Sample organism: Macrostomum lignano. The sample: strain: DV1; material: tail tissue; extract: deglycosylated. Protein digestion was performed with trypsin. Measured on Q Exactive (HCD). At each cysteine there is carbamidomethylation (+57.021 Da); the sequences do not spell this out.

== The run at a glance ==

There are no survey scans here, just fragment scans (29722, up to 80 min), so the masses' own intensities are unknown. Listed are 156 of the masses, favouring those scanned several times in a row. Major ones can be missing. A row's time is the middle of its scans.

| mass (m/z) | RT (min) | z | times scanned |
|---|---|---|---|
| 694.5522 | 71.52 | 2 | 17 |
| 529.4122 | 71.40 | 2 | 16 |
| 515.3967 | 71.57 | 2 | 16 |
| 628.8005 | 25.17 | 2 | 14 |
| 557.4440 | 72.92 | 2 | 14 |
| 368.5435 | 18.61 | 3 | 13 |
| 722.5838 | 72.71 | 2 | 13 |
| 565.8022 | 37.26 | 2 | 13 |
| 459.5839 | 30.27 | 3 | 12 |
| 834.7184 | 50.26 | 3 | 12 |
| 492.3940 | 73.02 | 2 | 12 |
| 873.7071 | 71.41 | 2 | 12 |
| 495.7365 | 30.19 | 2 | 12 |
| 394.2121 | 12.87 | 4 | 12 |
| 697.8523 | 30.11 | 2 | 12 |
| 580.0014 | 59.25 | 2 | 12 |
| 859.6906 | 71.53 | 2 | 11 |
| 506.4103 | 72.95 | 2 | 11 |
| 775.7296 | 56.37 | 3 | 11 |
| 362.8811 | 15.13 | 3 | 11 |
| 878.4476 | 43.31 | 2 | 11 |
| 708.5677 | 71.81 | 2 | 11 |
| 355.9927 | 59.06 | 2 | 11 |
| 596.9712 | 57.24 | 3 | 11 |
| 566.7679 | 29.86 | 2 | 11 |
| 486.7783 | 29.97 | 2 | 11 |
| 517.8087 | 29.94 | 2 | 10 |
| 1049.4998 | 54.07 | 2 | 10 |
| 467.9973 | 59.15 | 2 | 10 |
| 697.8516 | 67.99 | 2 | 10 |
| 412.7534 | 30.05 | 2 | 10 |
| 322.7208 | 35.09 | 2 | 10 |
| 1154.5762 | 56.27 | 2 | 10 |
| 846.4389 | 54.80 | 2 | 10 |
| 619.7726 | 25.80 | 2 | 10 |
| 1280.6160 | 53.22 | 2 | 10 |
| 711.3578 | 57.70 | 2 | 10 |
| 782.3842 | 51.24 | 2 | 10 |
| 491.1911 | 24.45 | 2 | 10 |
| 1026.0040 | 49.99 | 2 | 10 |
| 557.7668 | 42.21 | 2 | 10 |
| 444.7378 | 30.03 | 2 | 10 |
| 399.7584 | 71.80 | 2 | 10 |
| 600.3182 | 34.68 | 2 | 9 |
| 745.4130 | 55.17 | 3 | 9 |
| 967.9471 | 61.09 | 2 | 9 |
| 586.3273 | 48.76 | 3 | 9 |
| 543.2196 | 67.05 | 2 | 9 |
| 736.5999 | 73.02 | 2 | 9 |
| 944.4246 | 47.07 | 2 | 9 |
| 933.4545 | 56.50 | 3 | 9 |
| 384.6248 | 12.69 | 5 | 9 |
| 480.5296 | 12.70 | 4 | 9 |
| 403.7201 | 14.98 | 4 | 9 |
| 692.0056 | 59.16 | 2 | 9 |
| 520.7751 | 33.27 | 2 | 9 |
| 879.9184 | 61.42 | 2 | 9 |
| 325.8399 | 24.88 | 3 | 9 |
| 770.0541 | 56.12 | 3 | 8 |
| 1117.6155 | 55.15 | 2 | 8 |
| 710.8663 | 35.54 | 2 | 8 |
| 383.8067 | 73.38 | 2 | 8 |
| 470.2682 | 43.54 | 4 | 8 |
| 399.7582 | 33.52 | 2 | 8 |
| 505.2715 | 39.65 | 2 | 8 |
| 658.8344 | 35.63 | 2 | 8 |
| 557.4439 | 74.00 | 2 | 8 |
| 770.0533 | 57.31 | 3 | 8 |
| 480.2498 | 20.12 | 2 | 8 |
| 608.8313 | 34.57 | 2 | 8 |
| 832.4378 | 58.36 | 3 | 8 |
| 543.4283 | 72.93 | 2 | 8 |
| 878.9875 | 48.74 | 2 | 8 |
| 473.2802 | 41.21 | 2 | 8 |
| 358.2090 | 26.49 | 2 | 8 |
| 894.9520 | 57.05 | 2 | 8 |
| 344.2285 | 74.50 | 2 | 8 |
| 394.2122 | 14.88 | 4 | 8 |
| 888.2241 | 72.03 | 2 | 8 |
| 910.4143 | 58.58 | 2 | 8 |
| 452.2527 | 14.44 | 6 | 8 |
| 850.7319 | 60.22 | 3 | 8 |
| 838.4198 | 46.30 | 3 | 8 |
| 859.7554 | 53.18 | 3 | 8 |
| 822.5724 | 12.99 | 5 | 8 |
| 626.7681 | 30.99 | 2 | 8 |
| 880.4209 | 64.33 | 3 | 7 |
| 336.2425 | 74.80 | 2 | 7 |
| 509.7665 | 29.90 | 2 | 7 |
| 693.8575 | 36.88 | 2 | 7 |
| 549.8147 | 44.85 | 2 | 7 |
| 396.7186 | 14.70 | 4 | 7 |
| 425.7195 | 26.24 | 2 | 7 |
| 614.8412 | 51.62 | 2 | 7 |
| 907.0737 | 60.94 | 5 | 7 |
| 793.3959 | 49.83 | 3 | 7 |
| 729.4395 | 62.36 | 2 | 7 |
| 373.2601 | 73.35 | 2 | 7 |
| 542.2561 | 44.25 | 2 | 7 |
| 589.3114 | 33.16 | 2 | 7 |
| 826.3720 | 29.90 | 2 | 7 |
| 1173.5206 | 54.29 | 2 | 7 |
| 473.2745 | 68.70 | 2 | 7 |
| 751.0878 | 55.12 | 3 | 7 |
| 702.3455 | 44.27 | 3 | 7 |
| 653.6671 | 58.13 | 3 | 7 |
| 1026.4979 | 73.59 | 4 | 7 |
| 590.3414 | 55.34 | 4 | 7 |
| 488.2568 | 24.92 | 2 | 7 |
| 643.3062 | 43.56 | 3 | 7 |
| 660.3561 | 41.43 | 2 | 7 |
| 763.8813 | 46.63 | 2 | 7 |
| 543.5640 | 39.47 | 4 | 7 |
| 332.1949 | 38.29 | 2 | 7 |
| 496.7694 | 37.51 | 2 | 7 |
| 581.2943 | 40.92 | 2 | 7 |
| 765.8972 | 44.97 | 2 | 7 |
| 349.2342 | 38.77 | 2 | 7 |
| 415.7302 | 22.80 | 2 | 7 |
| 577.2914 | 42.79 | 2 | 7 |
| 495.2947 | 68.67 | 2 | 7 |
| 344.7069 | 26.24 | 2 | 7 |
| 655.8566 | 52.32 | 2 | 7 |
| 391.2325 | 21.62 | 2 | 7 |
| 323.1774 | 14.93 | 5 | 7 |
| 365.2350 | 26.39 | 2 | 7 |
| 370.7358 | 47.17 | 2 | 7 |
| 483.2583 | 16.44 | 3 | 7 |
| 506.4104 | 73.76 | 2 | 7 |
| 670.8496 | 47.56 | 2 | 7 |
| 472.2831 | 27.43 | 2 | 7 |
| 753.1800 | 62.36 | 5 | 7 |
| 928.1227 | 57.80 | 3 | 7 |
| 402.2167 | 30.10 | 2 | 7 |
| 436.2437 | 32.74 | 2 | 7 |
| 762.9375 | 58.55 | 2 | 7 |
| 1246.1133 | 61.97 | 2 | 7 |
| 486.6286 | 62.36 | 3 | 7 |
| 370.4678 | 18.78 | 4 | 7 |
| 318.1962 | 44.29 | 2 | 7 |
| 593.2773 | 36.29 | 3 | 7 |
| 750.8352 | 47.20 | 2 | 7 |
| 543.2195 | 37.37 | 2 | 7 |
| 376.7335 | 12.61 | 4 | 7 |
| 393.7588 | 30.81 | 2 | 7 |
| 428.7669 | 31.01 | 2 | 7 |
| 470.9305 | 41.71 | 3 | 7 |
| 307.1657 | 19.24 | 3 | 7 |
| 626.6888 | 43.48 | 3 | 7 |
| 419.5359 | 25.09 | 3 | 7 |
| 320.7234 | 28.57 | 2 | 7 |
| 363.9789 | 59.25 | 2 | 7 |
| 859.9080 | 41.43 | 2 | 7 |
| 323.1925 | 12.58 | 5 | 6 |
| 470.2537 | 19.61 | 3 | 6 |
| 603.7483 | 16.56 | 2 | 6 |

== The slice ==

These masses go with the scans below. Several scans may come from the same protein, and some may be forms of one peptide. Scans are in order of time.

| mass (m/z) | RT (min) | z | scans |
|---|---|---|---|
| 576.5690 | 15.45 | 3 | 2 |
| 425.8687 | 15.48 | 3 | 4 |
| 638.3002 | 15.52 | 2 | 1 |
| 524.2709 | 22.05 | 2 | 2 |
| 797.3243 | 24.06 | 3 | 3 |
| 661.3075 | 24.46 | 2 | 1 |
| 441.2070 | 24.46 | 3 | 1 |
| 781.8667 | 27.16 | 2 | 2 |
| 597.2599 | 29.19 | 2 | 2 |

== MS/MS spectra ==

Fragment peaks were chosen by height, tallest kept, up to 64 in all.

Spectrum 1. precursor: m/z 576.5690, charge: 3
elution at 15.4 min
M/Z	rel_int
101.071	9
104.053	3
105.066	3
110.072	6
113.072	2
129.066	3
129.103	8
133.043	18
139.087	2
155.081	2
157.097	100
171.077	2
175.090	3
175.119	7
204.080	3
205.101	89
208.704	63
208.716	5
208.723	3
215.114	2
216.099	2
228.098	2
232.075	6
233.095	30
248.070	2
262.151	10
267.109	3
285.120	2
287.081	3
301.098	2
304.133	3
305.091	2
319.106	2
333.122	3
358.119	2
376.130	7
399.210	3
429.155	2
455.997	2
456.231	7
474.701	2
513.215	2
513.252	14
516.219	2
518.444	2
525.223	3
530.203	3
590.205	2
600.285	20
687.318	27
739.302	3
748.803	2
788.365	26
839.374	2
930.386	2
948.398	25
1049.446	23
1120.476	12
Marked peaks:
- y1, 175.119
- y2, 262.151
- y3, 399.210
- y4, 456.231
- y5, 513.252
- y6, 600.285
- y7, 687.318
- y8, 788.365
- y9, 948.398
- y9 2+, 474.701
- y10, 1049.446
- y10 2+, 525.223
- y11, 1120.476
- b2, 233.095
- b3, 304.133
- y9-H2O, 930.386
- y10-H2O 2+, 516.219
- y15-H2O 2+, 739.302
- b6-H2O, 590.205
- a2, 205.101
- AG-CO internal, 101.071
- AG internal, 129.066
- CA-CO internal, 204.080
- AGS internal, 216.099
- CA internal, 232.075
- SC internal, 248.070
- GSC-H2O internal, 287.081
- SCA-H2O internal, 301.098
- GSC internal, 305.091
- SCA internal, 319.106
- CAT internal, 333.122
- AGSC internal, 376.130
- imm. M, 104.053
- imm. H, 110.072
- imm. C(cam), 133.043
Ranked matches:
#1 TMAGSCATCTSSGGHSR - 99%

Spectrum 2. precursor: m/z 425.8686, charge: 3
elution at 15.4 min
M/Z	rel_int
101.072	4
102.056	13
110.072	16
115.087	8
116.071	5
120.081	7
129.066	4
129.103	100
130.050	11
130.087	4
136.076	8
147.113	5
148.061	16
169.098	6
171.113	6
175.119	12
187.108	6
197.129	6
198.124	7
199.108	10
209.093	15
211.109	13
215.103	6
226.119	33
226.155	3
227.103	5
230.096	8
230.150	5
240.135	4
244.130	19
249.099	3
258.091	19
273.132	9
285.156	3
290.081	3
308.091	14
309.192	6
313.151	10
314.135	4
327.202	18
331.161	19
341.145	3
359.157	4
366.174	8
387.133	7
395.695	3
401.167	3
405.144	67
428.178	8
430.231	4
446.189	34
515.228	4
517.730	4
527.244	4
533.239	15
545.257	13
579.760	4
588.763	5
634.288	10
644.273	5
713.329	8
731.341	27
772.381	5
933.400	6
Marked peaks:
- y1, 148.061
- y2, 308.091
- y3, 405.144
- y4, 533.239
- y5, 634.288
- y6, 731.341
- y6 2+, 366.174
- y8, 933.400
- y10 2+, 588.763
- b2, 215.103
- b4, 430.231
- b5, 545.257
- b5 2+, 273.132
- y1-H2O, 130.050
- y2-H2O, 290.081
- y3-H2O, 387.133
- y4-H2O, 515.228
- y6-H2O, 713.329
- y10-H2O 2+, 579.760
- b5-H2O, 527.244
- a2, 187.108
- PTK-H2O internal, 309.192
- DKS-H2O internal, 313.151
- DPT internal, 314.135
- PTK internal, 327.202
- DKS internal, 331.161
- SDPT internal, 401.167
- DKSD internal, 446.189
- imm. E, 102.056
Ranked matches:
#1 VDKSDPTKPCE - 99%

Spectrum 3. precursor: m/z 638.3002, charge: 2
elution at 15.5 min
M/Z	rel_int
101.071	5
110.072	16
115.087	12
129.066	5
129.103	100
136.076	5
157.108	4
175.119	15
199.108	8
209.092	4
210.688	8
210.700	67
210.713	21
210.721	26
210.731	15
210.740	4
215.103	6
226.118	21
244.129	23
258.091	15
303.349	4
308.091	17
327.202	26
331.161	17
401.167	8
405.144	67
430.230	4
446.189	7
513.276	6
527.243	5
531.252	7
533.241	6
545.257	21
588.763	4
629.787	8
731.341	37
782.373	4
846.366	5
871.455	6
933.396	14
The same neutral mass as scan 2, at another charge and at about the same time. Recurring here: scan 2's b4, b5, y2, y3, y4, y6, y8 and y10 2+.
Marked peaks:
- y2, 308.091
- y3, 405.144
- y4, 533.241
- y6, 731.341
- y7, 846.366
- y8, 933.396
- y9 2+, 531.252
- y10 2+, 588.763
- b2, 215.103
- b4, 430.230
- b5, 545.257
- b8, 871.455
- b5-H2O, 527.243
- prec-NH3 2+, 629.787
- PTK internal, 327.202
- DKS internal, 331.161
- SDPT internal, 401.167
- DKSD internal, 446.189
Ranked matches:
#1 VDKSDPTKPCE - 99%

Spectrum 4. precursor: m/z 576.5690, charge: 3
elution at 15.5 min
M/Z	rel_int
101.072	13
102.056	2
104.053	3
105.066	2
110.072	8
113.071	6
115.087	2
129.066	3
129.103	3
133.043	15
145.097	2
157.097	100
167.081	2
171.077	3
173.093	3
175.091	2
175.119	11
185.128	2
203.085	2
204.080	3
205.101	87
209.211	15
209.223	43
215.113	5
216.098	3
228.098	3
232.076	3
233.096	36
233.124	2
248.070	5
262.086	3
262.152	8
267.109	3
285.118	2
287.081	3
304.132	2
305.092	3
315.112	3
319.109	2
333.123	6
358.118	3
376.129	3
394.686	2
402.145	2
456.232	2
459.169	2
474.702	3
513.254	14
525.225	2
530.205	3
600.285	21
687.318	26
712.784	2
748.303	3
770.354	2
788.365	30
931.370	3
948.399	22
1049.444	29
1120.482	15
Same precursor as scan 1 and at about the same time. Shared peaks include that scan's y6, y7, y8, y9, y9 2+, y10, y10 2+ and y11.
Marked peaks:
- y1, 175.119
- y2, 262.152
- y4, 456.232
- y5, 513.254
- y6, 600.285
- y7, 687.318
- y8, 788.365
- y8 2+, 394.686
- y9, 948.399
- y9 2+, 474.702
- y10, 1049.444
- y10 2+, 525.225
- y11, 1120.482
- y14 2+, 712.784
- y15 2+, 748.303
- b2, 233.096
- b3, 304.132
- y8-H2O, 770.354
- y9-NH3, 931.370
- a2, 205.101
- AG-CO internal, 101.072
- AG internal, 129.066
- AT-CO internal, 145.097
- AT internal, 173.093
- MA-CO internal, 175.091
- MA internal, 203.085
- CA-CO internal, 204.080
- AGS internal, 216.098
- CA internal, 232.076
- SC internal, 248.070
- TC internal, 262.086
- GSC-H2O internal, 287.081
- GSC internal, 305.092
- CAT-H2O internal, 315.112
- SCA internal, 319.109
- CAT internal, 333.123
- AGSC internal, 376.129
- imm. M, 104.053
- imm. H, 110.072
- imm. C(cam), 133.043
Ranked matches:
#1 TMAGSCATCTSSGGHSR - 99%

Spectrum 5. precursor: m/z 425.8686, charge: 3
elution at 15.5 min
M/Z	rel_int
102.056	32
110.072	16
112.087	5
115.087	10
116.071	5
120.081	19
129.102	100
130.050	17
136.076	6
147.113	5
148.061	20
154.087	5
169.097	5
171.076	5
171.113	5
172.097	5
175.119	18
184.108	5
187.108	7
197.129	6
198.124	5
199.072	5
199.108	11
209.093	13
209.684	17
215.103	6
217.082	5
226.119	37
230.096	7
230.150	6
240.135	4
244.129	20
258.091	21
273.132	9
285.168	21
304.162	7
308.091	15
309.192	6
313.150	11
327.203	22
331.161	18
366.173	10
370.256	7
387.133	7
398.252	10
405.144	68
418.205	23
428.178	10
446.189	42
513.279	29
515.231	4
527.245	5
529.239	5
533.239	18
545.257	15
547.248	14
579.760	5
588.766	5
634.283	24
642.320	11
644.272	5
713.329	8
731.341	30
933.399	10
Same precursor as scan 2 and at about the same time. Recurring here: scan 2's y2, y3, y4, y5, y6, y6 2+, y8 and y10 2+.
Marked peaks:
- y1, 148.061
- y2, 308.091
- y3, 405.144
- y4, 533.239
- y5, 634.283
- y6, 731.341
- y6 2+, 366.173
- y8, 933.399
- y10 2+, 588.766
- b2, 215.103
- b5, 545.257
- b5 2+, 273.132
- y1-H2O, 130.050
- y3-H2O, 387.133
- y4-H2O, 515.231
- y6-H2O, 713.329
- y10-H2O 2+, 579.760
- b5-H2O, 527.245
- a2, 187.108
- PTK-H2O internal, 309.192
- DKS-H2O internal, 313.150
- PTK internal, 327.203
- DKS internal, 331.161
- DKSD internal, 446.189
- imm. E, 102.056
Ranked matches:
#1 VDKSDPTKPCE - 99%
Apparently also in the isolation window: RQLDESENER, charge 3, m/z 425.87; its peaks: y1 175.119, b2 285.168, y2 304.162, b3 398.252, y3 418.205, b4 513.279, y4 547.248, b5 642.320

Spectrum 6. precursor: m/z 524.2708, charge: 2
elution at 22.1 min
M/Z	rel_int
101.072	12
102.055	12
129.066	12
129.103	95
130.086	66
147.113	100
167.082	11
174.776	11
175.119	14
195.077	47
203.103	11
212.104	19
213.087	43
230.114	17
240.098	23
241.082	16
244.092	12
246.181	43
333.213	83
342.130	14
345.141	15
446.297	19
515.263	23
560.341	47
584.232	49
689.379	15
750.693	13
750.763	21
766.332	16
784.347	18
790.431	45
Marked peaks:
- y1, 147.113
- y2, 246.181
- y3, 333.213
- y4, 446.297
- y5, 560.341
- y6, 689.379
- y7, 790.431
- y1-H2O, 129.103
- y1-NH3, 130.086
- b2-H2O, 240.098
- b2-NH3, 241.082
- b3-NH3, 342.130
- b5-H2O, 584.232
- b7-H2O, 784.347
- a1, 101.072
- a2, 230.114
- prec-H2O 2+, 515.263
- EN internal, 244.092
- TEN internal, 345.141
- imm. E, 102.055
Ranked matches:
#1 QETENISVK - 99%

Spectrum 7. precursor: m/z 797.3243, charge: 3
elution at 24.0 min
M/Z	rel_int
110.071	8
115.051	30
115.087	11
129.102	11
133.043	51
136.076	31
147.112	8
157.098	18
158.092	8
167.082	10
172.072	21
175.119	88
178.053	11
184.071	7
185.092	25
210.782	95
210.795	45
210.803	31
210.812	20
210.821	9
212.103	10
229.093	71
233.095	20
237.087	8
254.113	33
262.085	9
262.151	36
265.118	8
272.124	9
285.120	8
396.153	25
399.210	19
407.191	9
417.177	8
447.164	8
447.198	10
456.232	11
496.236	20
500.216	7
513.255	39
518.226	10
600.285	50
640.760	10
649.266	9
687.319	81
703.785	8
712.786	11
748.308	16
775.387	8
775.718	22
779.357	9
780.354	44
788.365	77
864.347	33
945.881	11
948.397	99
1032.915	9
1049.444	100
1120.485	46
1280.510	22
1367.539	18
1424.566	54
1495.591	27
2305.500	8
Against scan 1, the neutral mass is about 662.27 Da heavier. Recurring here: scan 1's y4, y5, y6, y7, y8, y9, y10 and y11.
Marked peaks:
- y1, 175.119
- y2, 262.151
- y3, 399.210
- y4, 456.232
- y5, 513.255
- y6, 600.285
- y7, 687.319
- y8, 788.365
- y9, 948.397
- y10, 1049.444
- y11, 1120.485
- y12, 1280.510
- y12 2+, 640.760
- y13, 1367.539
- y14, 1424.566
- y14 2+, 712.786
- y15, 1495.591
- y15 2+, 748.308
- y17 2+, 864.347
- y18 2+, 945.881
- y20 2+, 1032.915
- b2, 115.051
- b3, 229.093
- b6, 500.216
- y1-NH3, 158.092
- y14-H2O 2+, 703.785
- b5-NH3, 396.153
- PS-CO internal, 157.098
- PS-H2O internal, 167.082
- GN internal, 172.072
- PS internal, 185.092
- NP internal, 212.103
- TM internal, 233.095
- PSS-H2O internal, 254.113
- TC internal, 262.085
- YT internal, 265.118
- PSS internal, 272.124
- imm. H, 110.071
- imm. C(cam), 133.043
- imm. Y, 136.076
Ranked matches:
#1 GGNPSSYTMAGSCATCTSSGGHSR - 99%

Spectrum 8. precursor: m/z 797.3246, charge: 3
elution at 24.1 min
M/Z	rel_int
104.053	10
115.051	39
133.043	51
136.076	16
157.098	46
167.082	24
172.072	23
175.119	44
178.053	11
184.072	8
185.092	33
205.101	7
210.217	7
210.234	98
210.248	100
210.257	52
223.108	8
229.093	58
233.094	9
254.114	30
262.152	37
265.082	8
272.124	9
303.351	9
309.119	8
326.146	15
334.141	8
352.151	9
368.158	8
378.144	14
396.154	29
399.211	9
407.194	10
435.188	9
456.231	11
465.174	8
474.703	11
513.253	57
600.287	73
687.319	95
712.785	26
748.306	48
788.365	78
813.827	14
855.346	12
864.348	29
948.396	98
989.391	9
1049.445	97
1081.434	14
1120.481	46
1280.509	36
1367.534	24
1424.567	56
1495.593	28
Same precursor as scan 7 and at about the same time. Recurring here: that scan's y11, y12, y13, y14, y14 2+, y15, y15 2+ and y17 2+.
Marked peaks:
- y1, 175.119
- y2, 262.152
- y3, 399.211
- y4, 456.231
- y5, 513.253
- y6, 600.287
- y7, 687.319
- y8, 788.365
- y9, 948.396
- y9 2+, 474.703
- y10, 1049.445
- y11, 1120.481
- y12, 1280.509
- y13, 1367.534
- y14, 1424.567
- y14 2+, 712.785
- y15, 1495.593
- y15 2+, 748.306
- y16 2+, 813.827
- y17 2+, 864.348
- y19 2+, 989.391
- y21 2+, 1081.434
- b2, 115.051
- b3, 229.093
- b4, 326.146
- y17-H2O 2+, 855.346
- b4-NH3, 309.119
- b5-NH3, 396.154
- PS-CO internal, 157.098
- PS-H2O internal, 167.082
- GN internal, 172.072
- PS internal, 185.092
- TM-CO internal, 205.101
- TM internal, 233.094
- PSS-H2O internal, 254.114
- PSS internal, 272.124
- SYT-H2O internal, 334.141
- SYT internal, 352.151
- PSSY internal, 435.188
- imm. M, 104.053
- imm. C(cam), 133.043
- imm. Y, 136.076
Ranked matches:
#1 GGNPSSYTMAGSCATCTSSGGHSR - 99%

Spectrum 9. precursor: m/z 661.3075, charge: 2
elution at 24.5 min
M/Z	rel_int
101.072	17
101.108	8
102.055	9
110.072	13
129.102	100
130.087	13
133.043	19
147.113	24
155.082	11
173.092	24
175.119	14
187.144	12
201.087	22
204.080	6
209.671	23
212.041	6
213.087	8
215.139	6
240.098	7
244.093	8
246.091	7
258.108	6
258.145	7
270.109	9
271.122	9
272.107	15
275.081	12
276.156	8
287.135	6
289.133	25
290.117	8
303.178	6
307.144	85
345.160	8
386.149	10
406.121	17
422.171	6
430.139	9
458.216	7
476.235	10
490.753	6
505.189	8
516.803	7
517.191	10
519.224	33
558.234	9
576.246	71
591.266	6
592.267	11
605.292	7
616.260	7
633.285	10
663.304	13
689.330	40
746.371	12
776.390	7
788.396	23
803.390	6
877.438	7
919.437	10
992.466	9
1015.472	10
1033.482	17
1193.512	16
Marked peaks:
- y1, 147.113
- y2, 307.144
- y3, 422.171
- y4, 519.224
- y5, 576.246
- y6, 689.330
- y7, 788.396
- y8, 919.437
- y9, 1033.482
- y10, 1193.512
- b2, 289.133
- b5, 633.285
- b6, 746.371
- b7, 803.390
- b9, 1015.472
- y1-H2O, 129.102
- y1-NH3, 130.087
- y2-NH3, 290.117
- y5-H2O, 558.234
- b2-H2O, 271.122
- b2-NH3, 272.107
- b3-NH3, 386.149
- b4-NH3, 517.191
- b5-NH3, 616.260
- a1, 101.108
- a5, 605.292
- GP internal, 155.082
- PD internal, 213.087
- NM internal, 246.091
- GPD internal, 270.109
- CN internal, 275.081
- NMV internal, 345.160
- CNM internal, 406.121
- GPDC internal, 430.139
- CNMV internal, 505.189
- imm. C(cam), 133.043
Ranked matches:
#1 KCNMVLGPDCK - 99%

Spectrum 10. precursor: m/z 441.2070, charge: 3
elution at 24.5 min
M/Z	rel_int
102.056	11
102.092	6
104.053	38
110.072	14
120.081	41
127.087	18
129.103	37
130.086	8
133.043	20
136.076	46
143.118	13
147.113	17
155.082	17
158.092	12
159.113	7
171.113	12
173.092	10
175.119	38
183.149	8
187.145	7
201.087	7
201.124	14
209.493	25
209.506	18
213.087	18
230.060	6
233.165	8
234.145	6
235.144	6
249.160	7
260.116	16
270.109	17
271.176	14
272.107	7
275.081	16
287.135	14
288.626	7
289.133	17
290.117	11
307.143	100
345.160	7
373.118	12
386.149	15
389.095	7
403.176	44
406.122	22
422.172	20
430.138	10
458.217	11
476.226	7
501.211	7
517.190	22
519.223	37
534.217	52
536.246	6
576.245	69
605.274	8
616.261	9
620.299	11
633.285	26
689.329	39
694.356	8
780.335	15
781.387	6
The same neutral mass as scan 9, in a different charge state and at about the same time. The peaks in common include that scan's b2, b5, y1, y2, y3, y4, y5 and y6.
Marked peaks:
- y1, 147.113
- y2, 307.143
- y3, 422.172
- y4, 519.223
- y4 2+, 260.116
- y5, 576.245
- y5 2+, 288.626
- y6, 689.329
- b2, 289.133
- b3, 403.176
- b4, 534.217
- b5, 633.285
- y1-H2O, 129.103
- y1-NH3, 130.086
- y2-NH3, 290.117
- y4-H2O, 501.211
- b2-NH3, 272.107
- b3-NH3, 386.149
- b4-NH3, 517.190
- b5-NH3, 616.261
- GP-CO internal, 127.087
- LG-CO internal, 143.118
- GP internal, 155.082
- LG internal, 171.113
- PD internal, 213.087
- GPD internal, 270.109
- CN internal, 275.081
- NMV internal, 345.160
- PDC internal, 373.118
- CNM internal, 406.122
- GPDC internal, 430.138
- imm. M, 104.053
- imm. C(cam), 133.043
Ranked matches:
#1 KCNMVLGPDCK - 99%

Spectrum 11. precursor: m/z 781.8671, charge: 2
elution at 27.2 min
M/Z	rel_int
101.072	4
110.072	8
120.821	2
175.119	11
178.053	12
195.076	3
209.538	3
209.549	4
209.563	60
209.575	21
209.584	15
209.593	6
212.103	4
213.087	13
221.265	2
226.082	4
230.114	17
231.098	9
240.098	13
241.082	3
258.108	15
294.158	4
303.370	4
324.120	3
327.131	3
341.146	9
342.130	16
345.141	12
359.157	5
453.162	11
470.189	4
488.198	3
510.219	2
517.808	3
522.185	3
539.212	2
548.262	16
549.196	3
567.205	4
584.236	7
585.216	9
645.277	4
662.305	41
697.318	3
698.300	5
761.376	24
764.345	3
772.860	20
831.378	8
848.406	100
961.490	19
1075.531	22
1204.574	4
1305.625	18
Marked peaks:
- y1, 175.119
- y5, 548.262
- y6, 662.305
- y7, 761.376
- y8, 848.406
- y9, 961.490
- y10, 1075.531
- y11, 1204.574
- y12, 1305.625
- b2, 258.108
- b3, 359.157
- b4, 488.198
- y6-NH3, 645.277
- y8-NH3, 831.378
- b2-H2O, 240.098
- b2-NH3, 241.082
- b3-H2O, 341.146
- b3-NH3, 342.130
- b4-H2O, 470.189
- b5-H2O, 584.236
- b5-NH3, 585.216
- b6-H2O, 697.318
- b6-NH3, 698.300
- a1, 101.072
- a2, 230.114
- prec-H2O 2+, 772.860
- ET-H2O internal, 213.087
- ET internal, 231.098
- TEN-H2O internal, 327.131
- TEN internal, 345.141
Ranked matches:
#1 QETENISVNGGCVR - 99%

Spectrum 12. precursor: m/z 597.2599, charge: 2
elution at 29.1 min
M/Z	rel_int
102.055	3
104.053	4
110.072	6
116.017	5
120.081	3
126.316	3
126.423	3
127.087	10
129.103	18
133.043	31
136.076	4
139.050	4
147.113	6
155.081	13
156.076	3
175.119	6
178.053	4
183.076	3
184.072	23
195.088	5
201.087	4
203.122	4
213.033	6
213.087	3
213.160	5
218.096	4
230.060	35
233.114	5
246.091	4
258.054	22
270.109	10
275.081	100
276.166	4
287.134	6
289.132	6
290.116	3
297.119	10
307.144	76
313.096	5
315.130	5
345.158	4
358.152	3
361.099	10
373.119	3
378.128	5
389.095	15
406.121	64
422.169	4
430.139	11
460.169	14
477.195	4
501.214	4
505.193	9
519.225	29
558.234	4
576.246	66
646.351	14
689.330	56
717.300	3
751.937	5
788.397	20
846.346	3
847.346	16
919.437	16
Against scan 10, this peptide measures about 128.09 Da lighter. The peaks in common include that scan's y1, y2, y3, y4, y5 and y6. Moved by the same mass: scan 10's b3 to 275.081 (b2 here), b4 to 406.121 (b3 here), b5 to 505.193 (b4 here).
Marked peaks:
- y1, 147.113
- y2, 307.144
- y3, 422.169
- y4, 519.225
- y5, 576.246
- y6, 689.330
- y7, 788.397
- y8, 919.437
- b2, 275.081
- b3, 406.121
- b4, 505.193
- y1-H2O, 129.103
- y2-H2O, 289.132
- y2-NH3, 290.116
- y4-H2O, 501.214
- y5-H2O, 558.234
- b2-NH3, 258.054
- b3-NH3, 389.095
- a1, 133.043
- a3, 378.128
- a4, 477.195
- GP-CO internal, 127.087
- GP internal, 155.081
- PD internal, 213.087
- VL internal, 213.160
- NM-CO internal, 218.096
- NM internal, 246.091
- GPD internal, 270.109
- NMV internal, 345.158
- PDC internal, 373.119
- GPDC internal, 430.139
- imm. M, 104.053
Ranked matches:
#1 CNMVLGPDCK - 99%

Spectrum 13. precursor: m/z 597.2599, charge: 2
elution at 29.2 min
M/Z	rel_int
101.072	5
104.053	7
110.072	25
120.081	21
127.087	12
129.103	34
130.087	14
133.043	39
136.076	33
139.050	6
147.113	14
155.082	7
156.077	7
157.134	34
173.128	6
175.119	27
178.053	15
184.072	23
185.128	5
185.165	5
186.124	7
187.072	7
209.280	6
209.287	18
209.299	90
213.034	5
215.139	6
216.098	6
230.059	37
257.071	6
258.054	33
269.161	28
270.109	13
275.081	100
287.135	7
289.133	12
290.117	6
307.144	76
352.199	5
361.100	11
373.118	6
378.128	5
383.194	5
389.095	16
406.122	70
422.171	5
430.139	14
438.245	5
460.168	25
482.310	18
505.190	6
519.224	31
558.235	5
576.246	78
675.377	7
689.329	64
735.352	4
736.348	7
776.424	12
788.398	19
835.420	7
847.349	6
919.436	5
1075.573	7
Same precursor as scan 12 and at about the same time. The peaks in common include that scan's y1, y2, y3, y4, y5, y6, y7 and y8.
Marked peaks:
- y1, 147.113
- y2, 307.144
- y3, 422.171
- y4, 519.224
- y5, 576.246
- y6, 689.329
- y7, 788.398
- y8, 919.436
- b2, 275.081
- b3, 406.122
- b4, 505.190
- y1-H2O, 129.103
- y1-NH3, 130.087
- y2-H2O, 289.133
- y2-NH3, 290.117
- y5-H2O, 558.235
- b2-H2O, 257.071
- b2-NH3, 258.054
- b3-NH3, 389.095
- a1, 133.043
- a3, 378.128
- GP-CO internal, 127.087
- GP internal, 155.082
- GPD internal, 270.109
- PDC internal, 373.118
- LGPD internal, 383.194
- GPDC internal, 430.139
- imm. M, 104.053
Ranked matches:
#1 CNMVLGPDCK - 99%

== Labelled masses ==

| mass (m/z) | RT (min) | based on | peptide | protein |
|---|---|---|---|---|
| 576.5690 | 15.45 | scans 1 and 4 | TMAGSCATCTSSGGHSR | VWFC domain-containing protein (A0A267DFU7) |
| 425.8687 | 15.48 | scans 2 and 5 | VDKSDPTKPCE | VWFC domain-containing protein (A0A267DFU7) |
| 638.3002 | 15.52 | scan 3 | VDKSDPTKPCE | VWFC domain-containing protein (A0A267DFU7) |
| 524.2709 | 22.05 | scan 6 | QETENISVK | VWFC domain-containing protein (A0A267DFU7) |
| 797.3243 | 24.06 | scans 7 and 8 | GGNPSSYTMAGSCATCTSSGGHSR | VWFC domain-containing protein (A0A267DFU7) |
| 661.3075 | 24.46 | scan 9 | KCNMVLGPDCK | VWFC domain-containing protein (A0A267DFU7) |
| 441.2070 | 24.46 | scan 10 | KCNMVLGPDCK | VWFC domain-containing protein (A0A267DFU7) |
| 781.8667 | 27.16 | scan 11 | QETENISVNGGCVR | a variant or close relative of VWFC domain-containing protein (A0A267DFU7) |
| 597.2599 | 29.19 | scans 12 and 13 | CNMVLGPDCK | VWFC domain-containing protein (A0A267DFU7) |

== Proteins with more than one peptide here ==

- Scans 1, 2, 3, 4, 5, 6, 7, 8, 9, 10, 11, 12 and 13: 7 peptides of VWFC domain-containing protein (BOX15_Mlig025292g2, A0A267DFU7) or of its close relatives.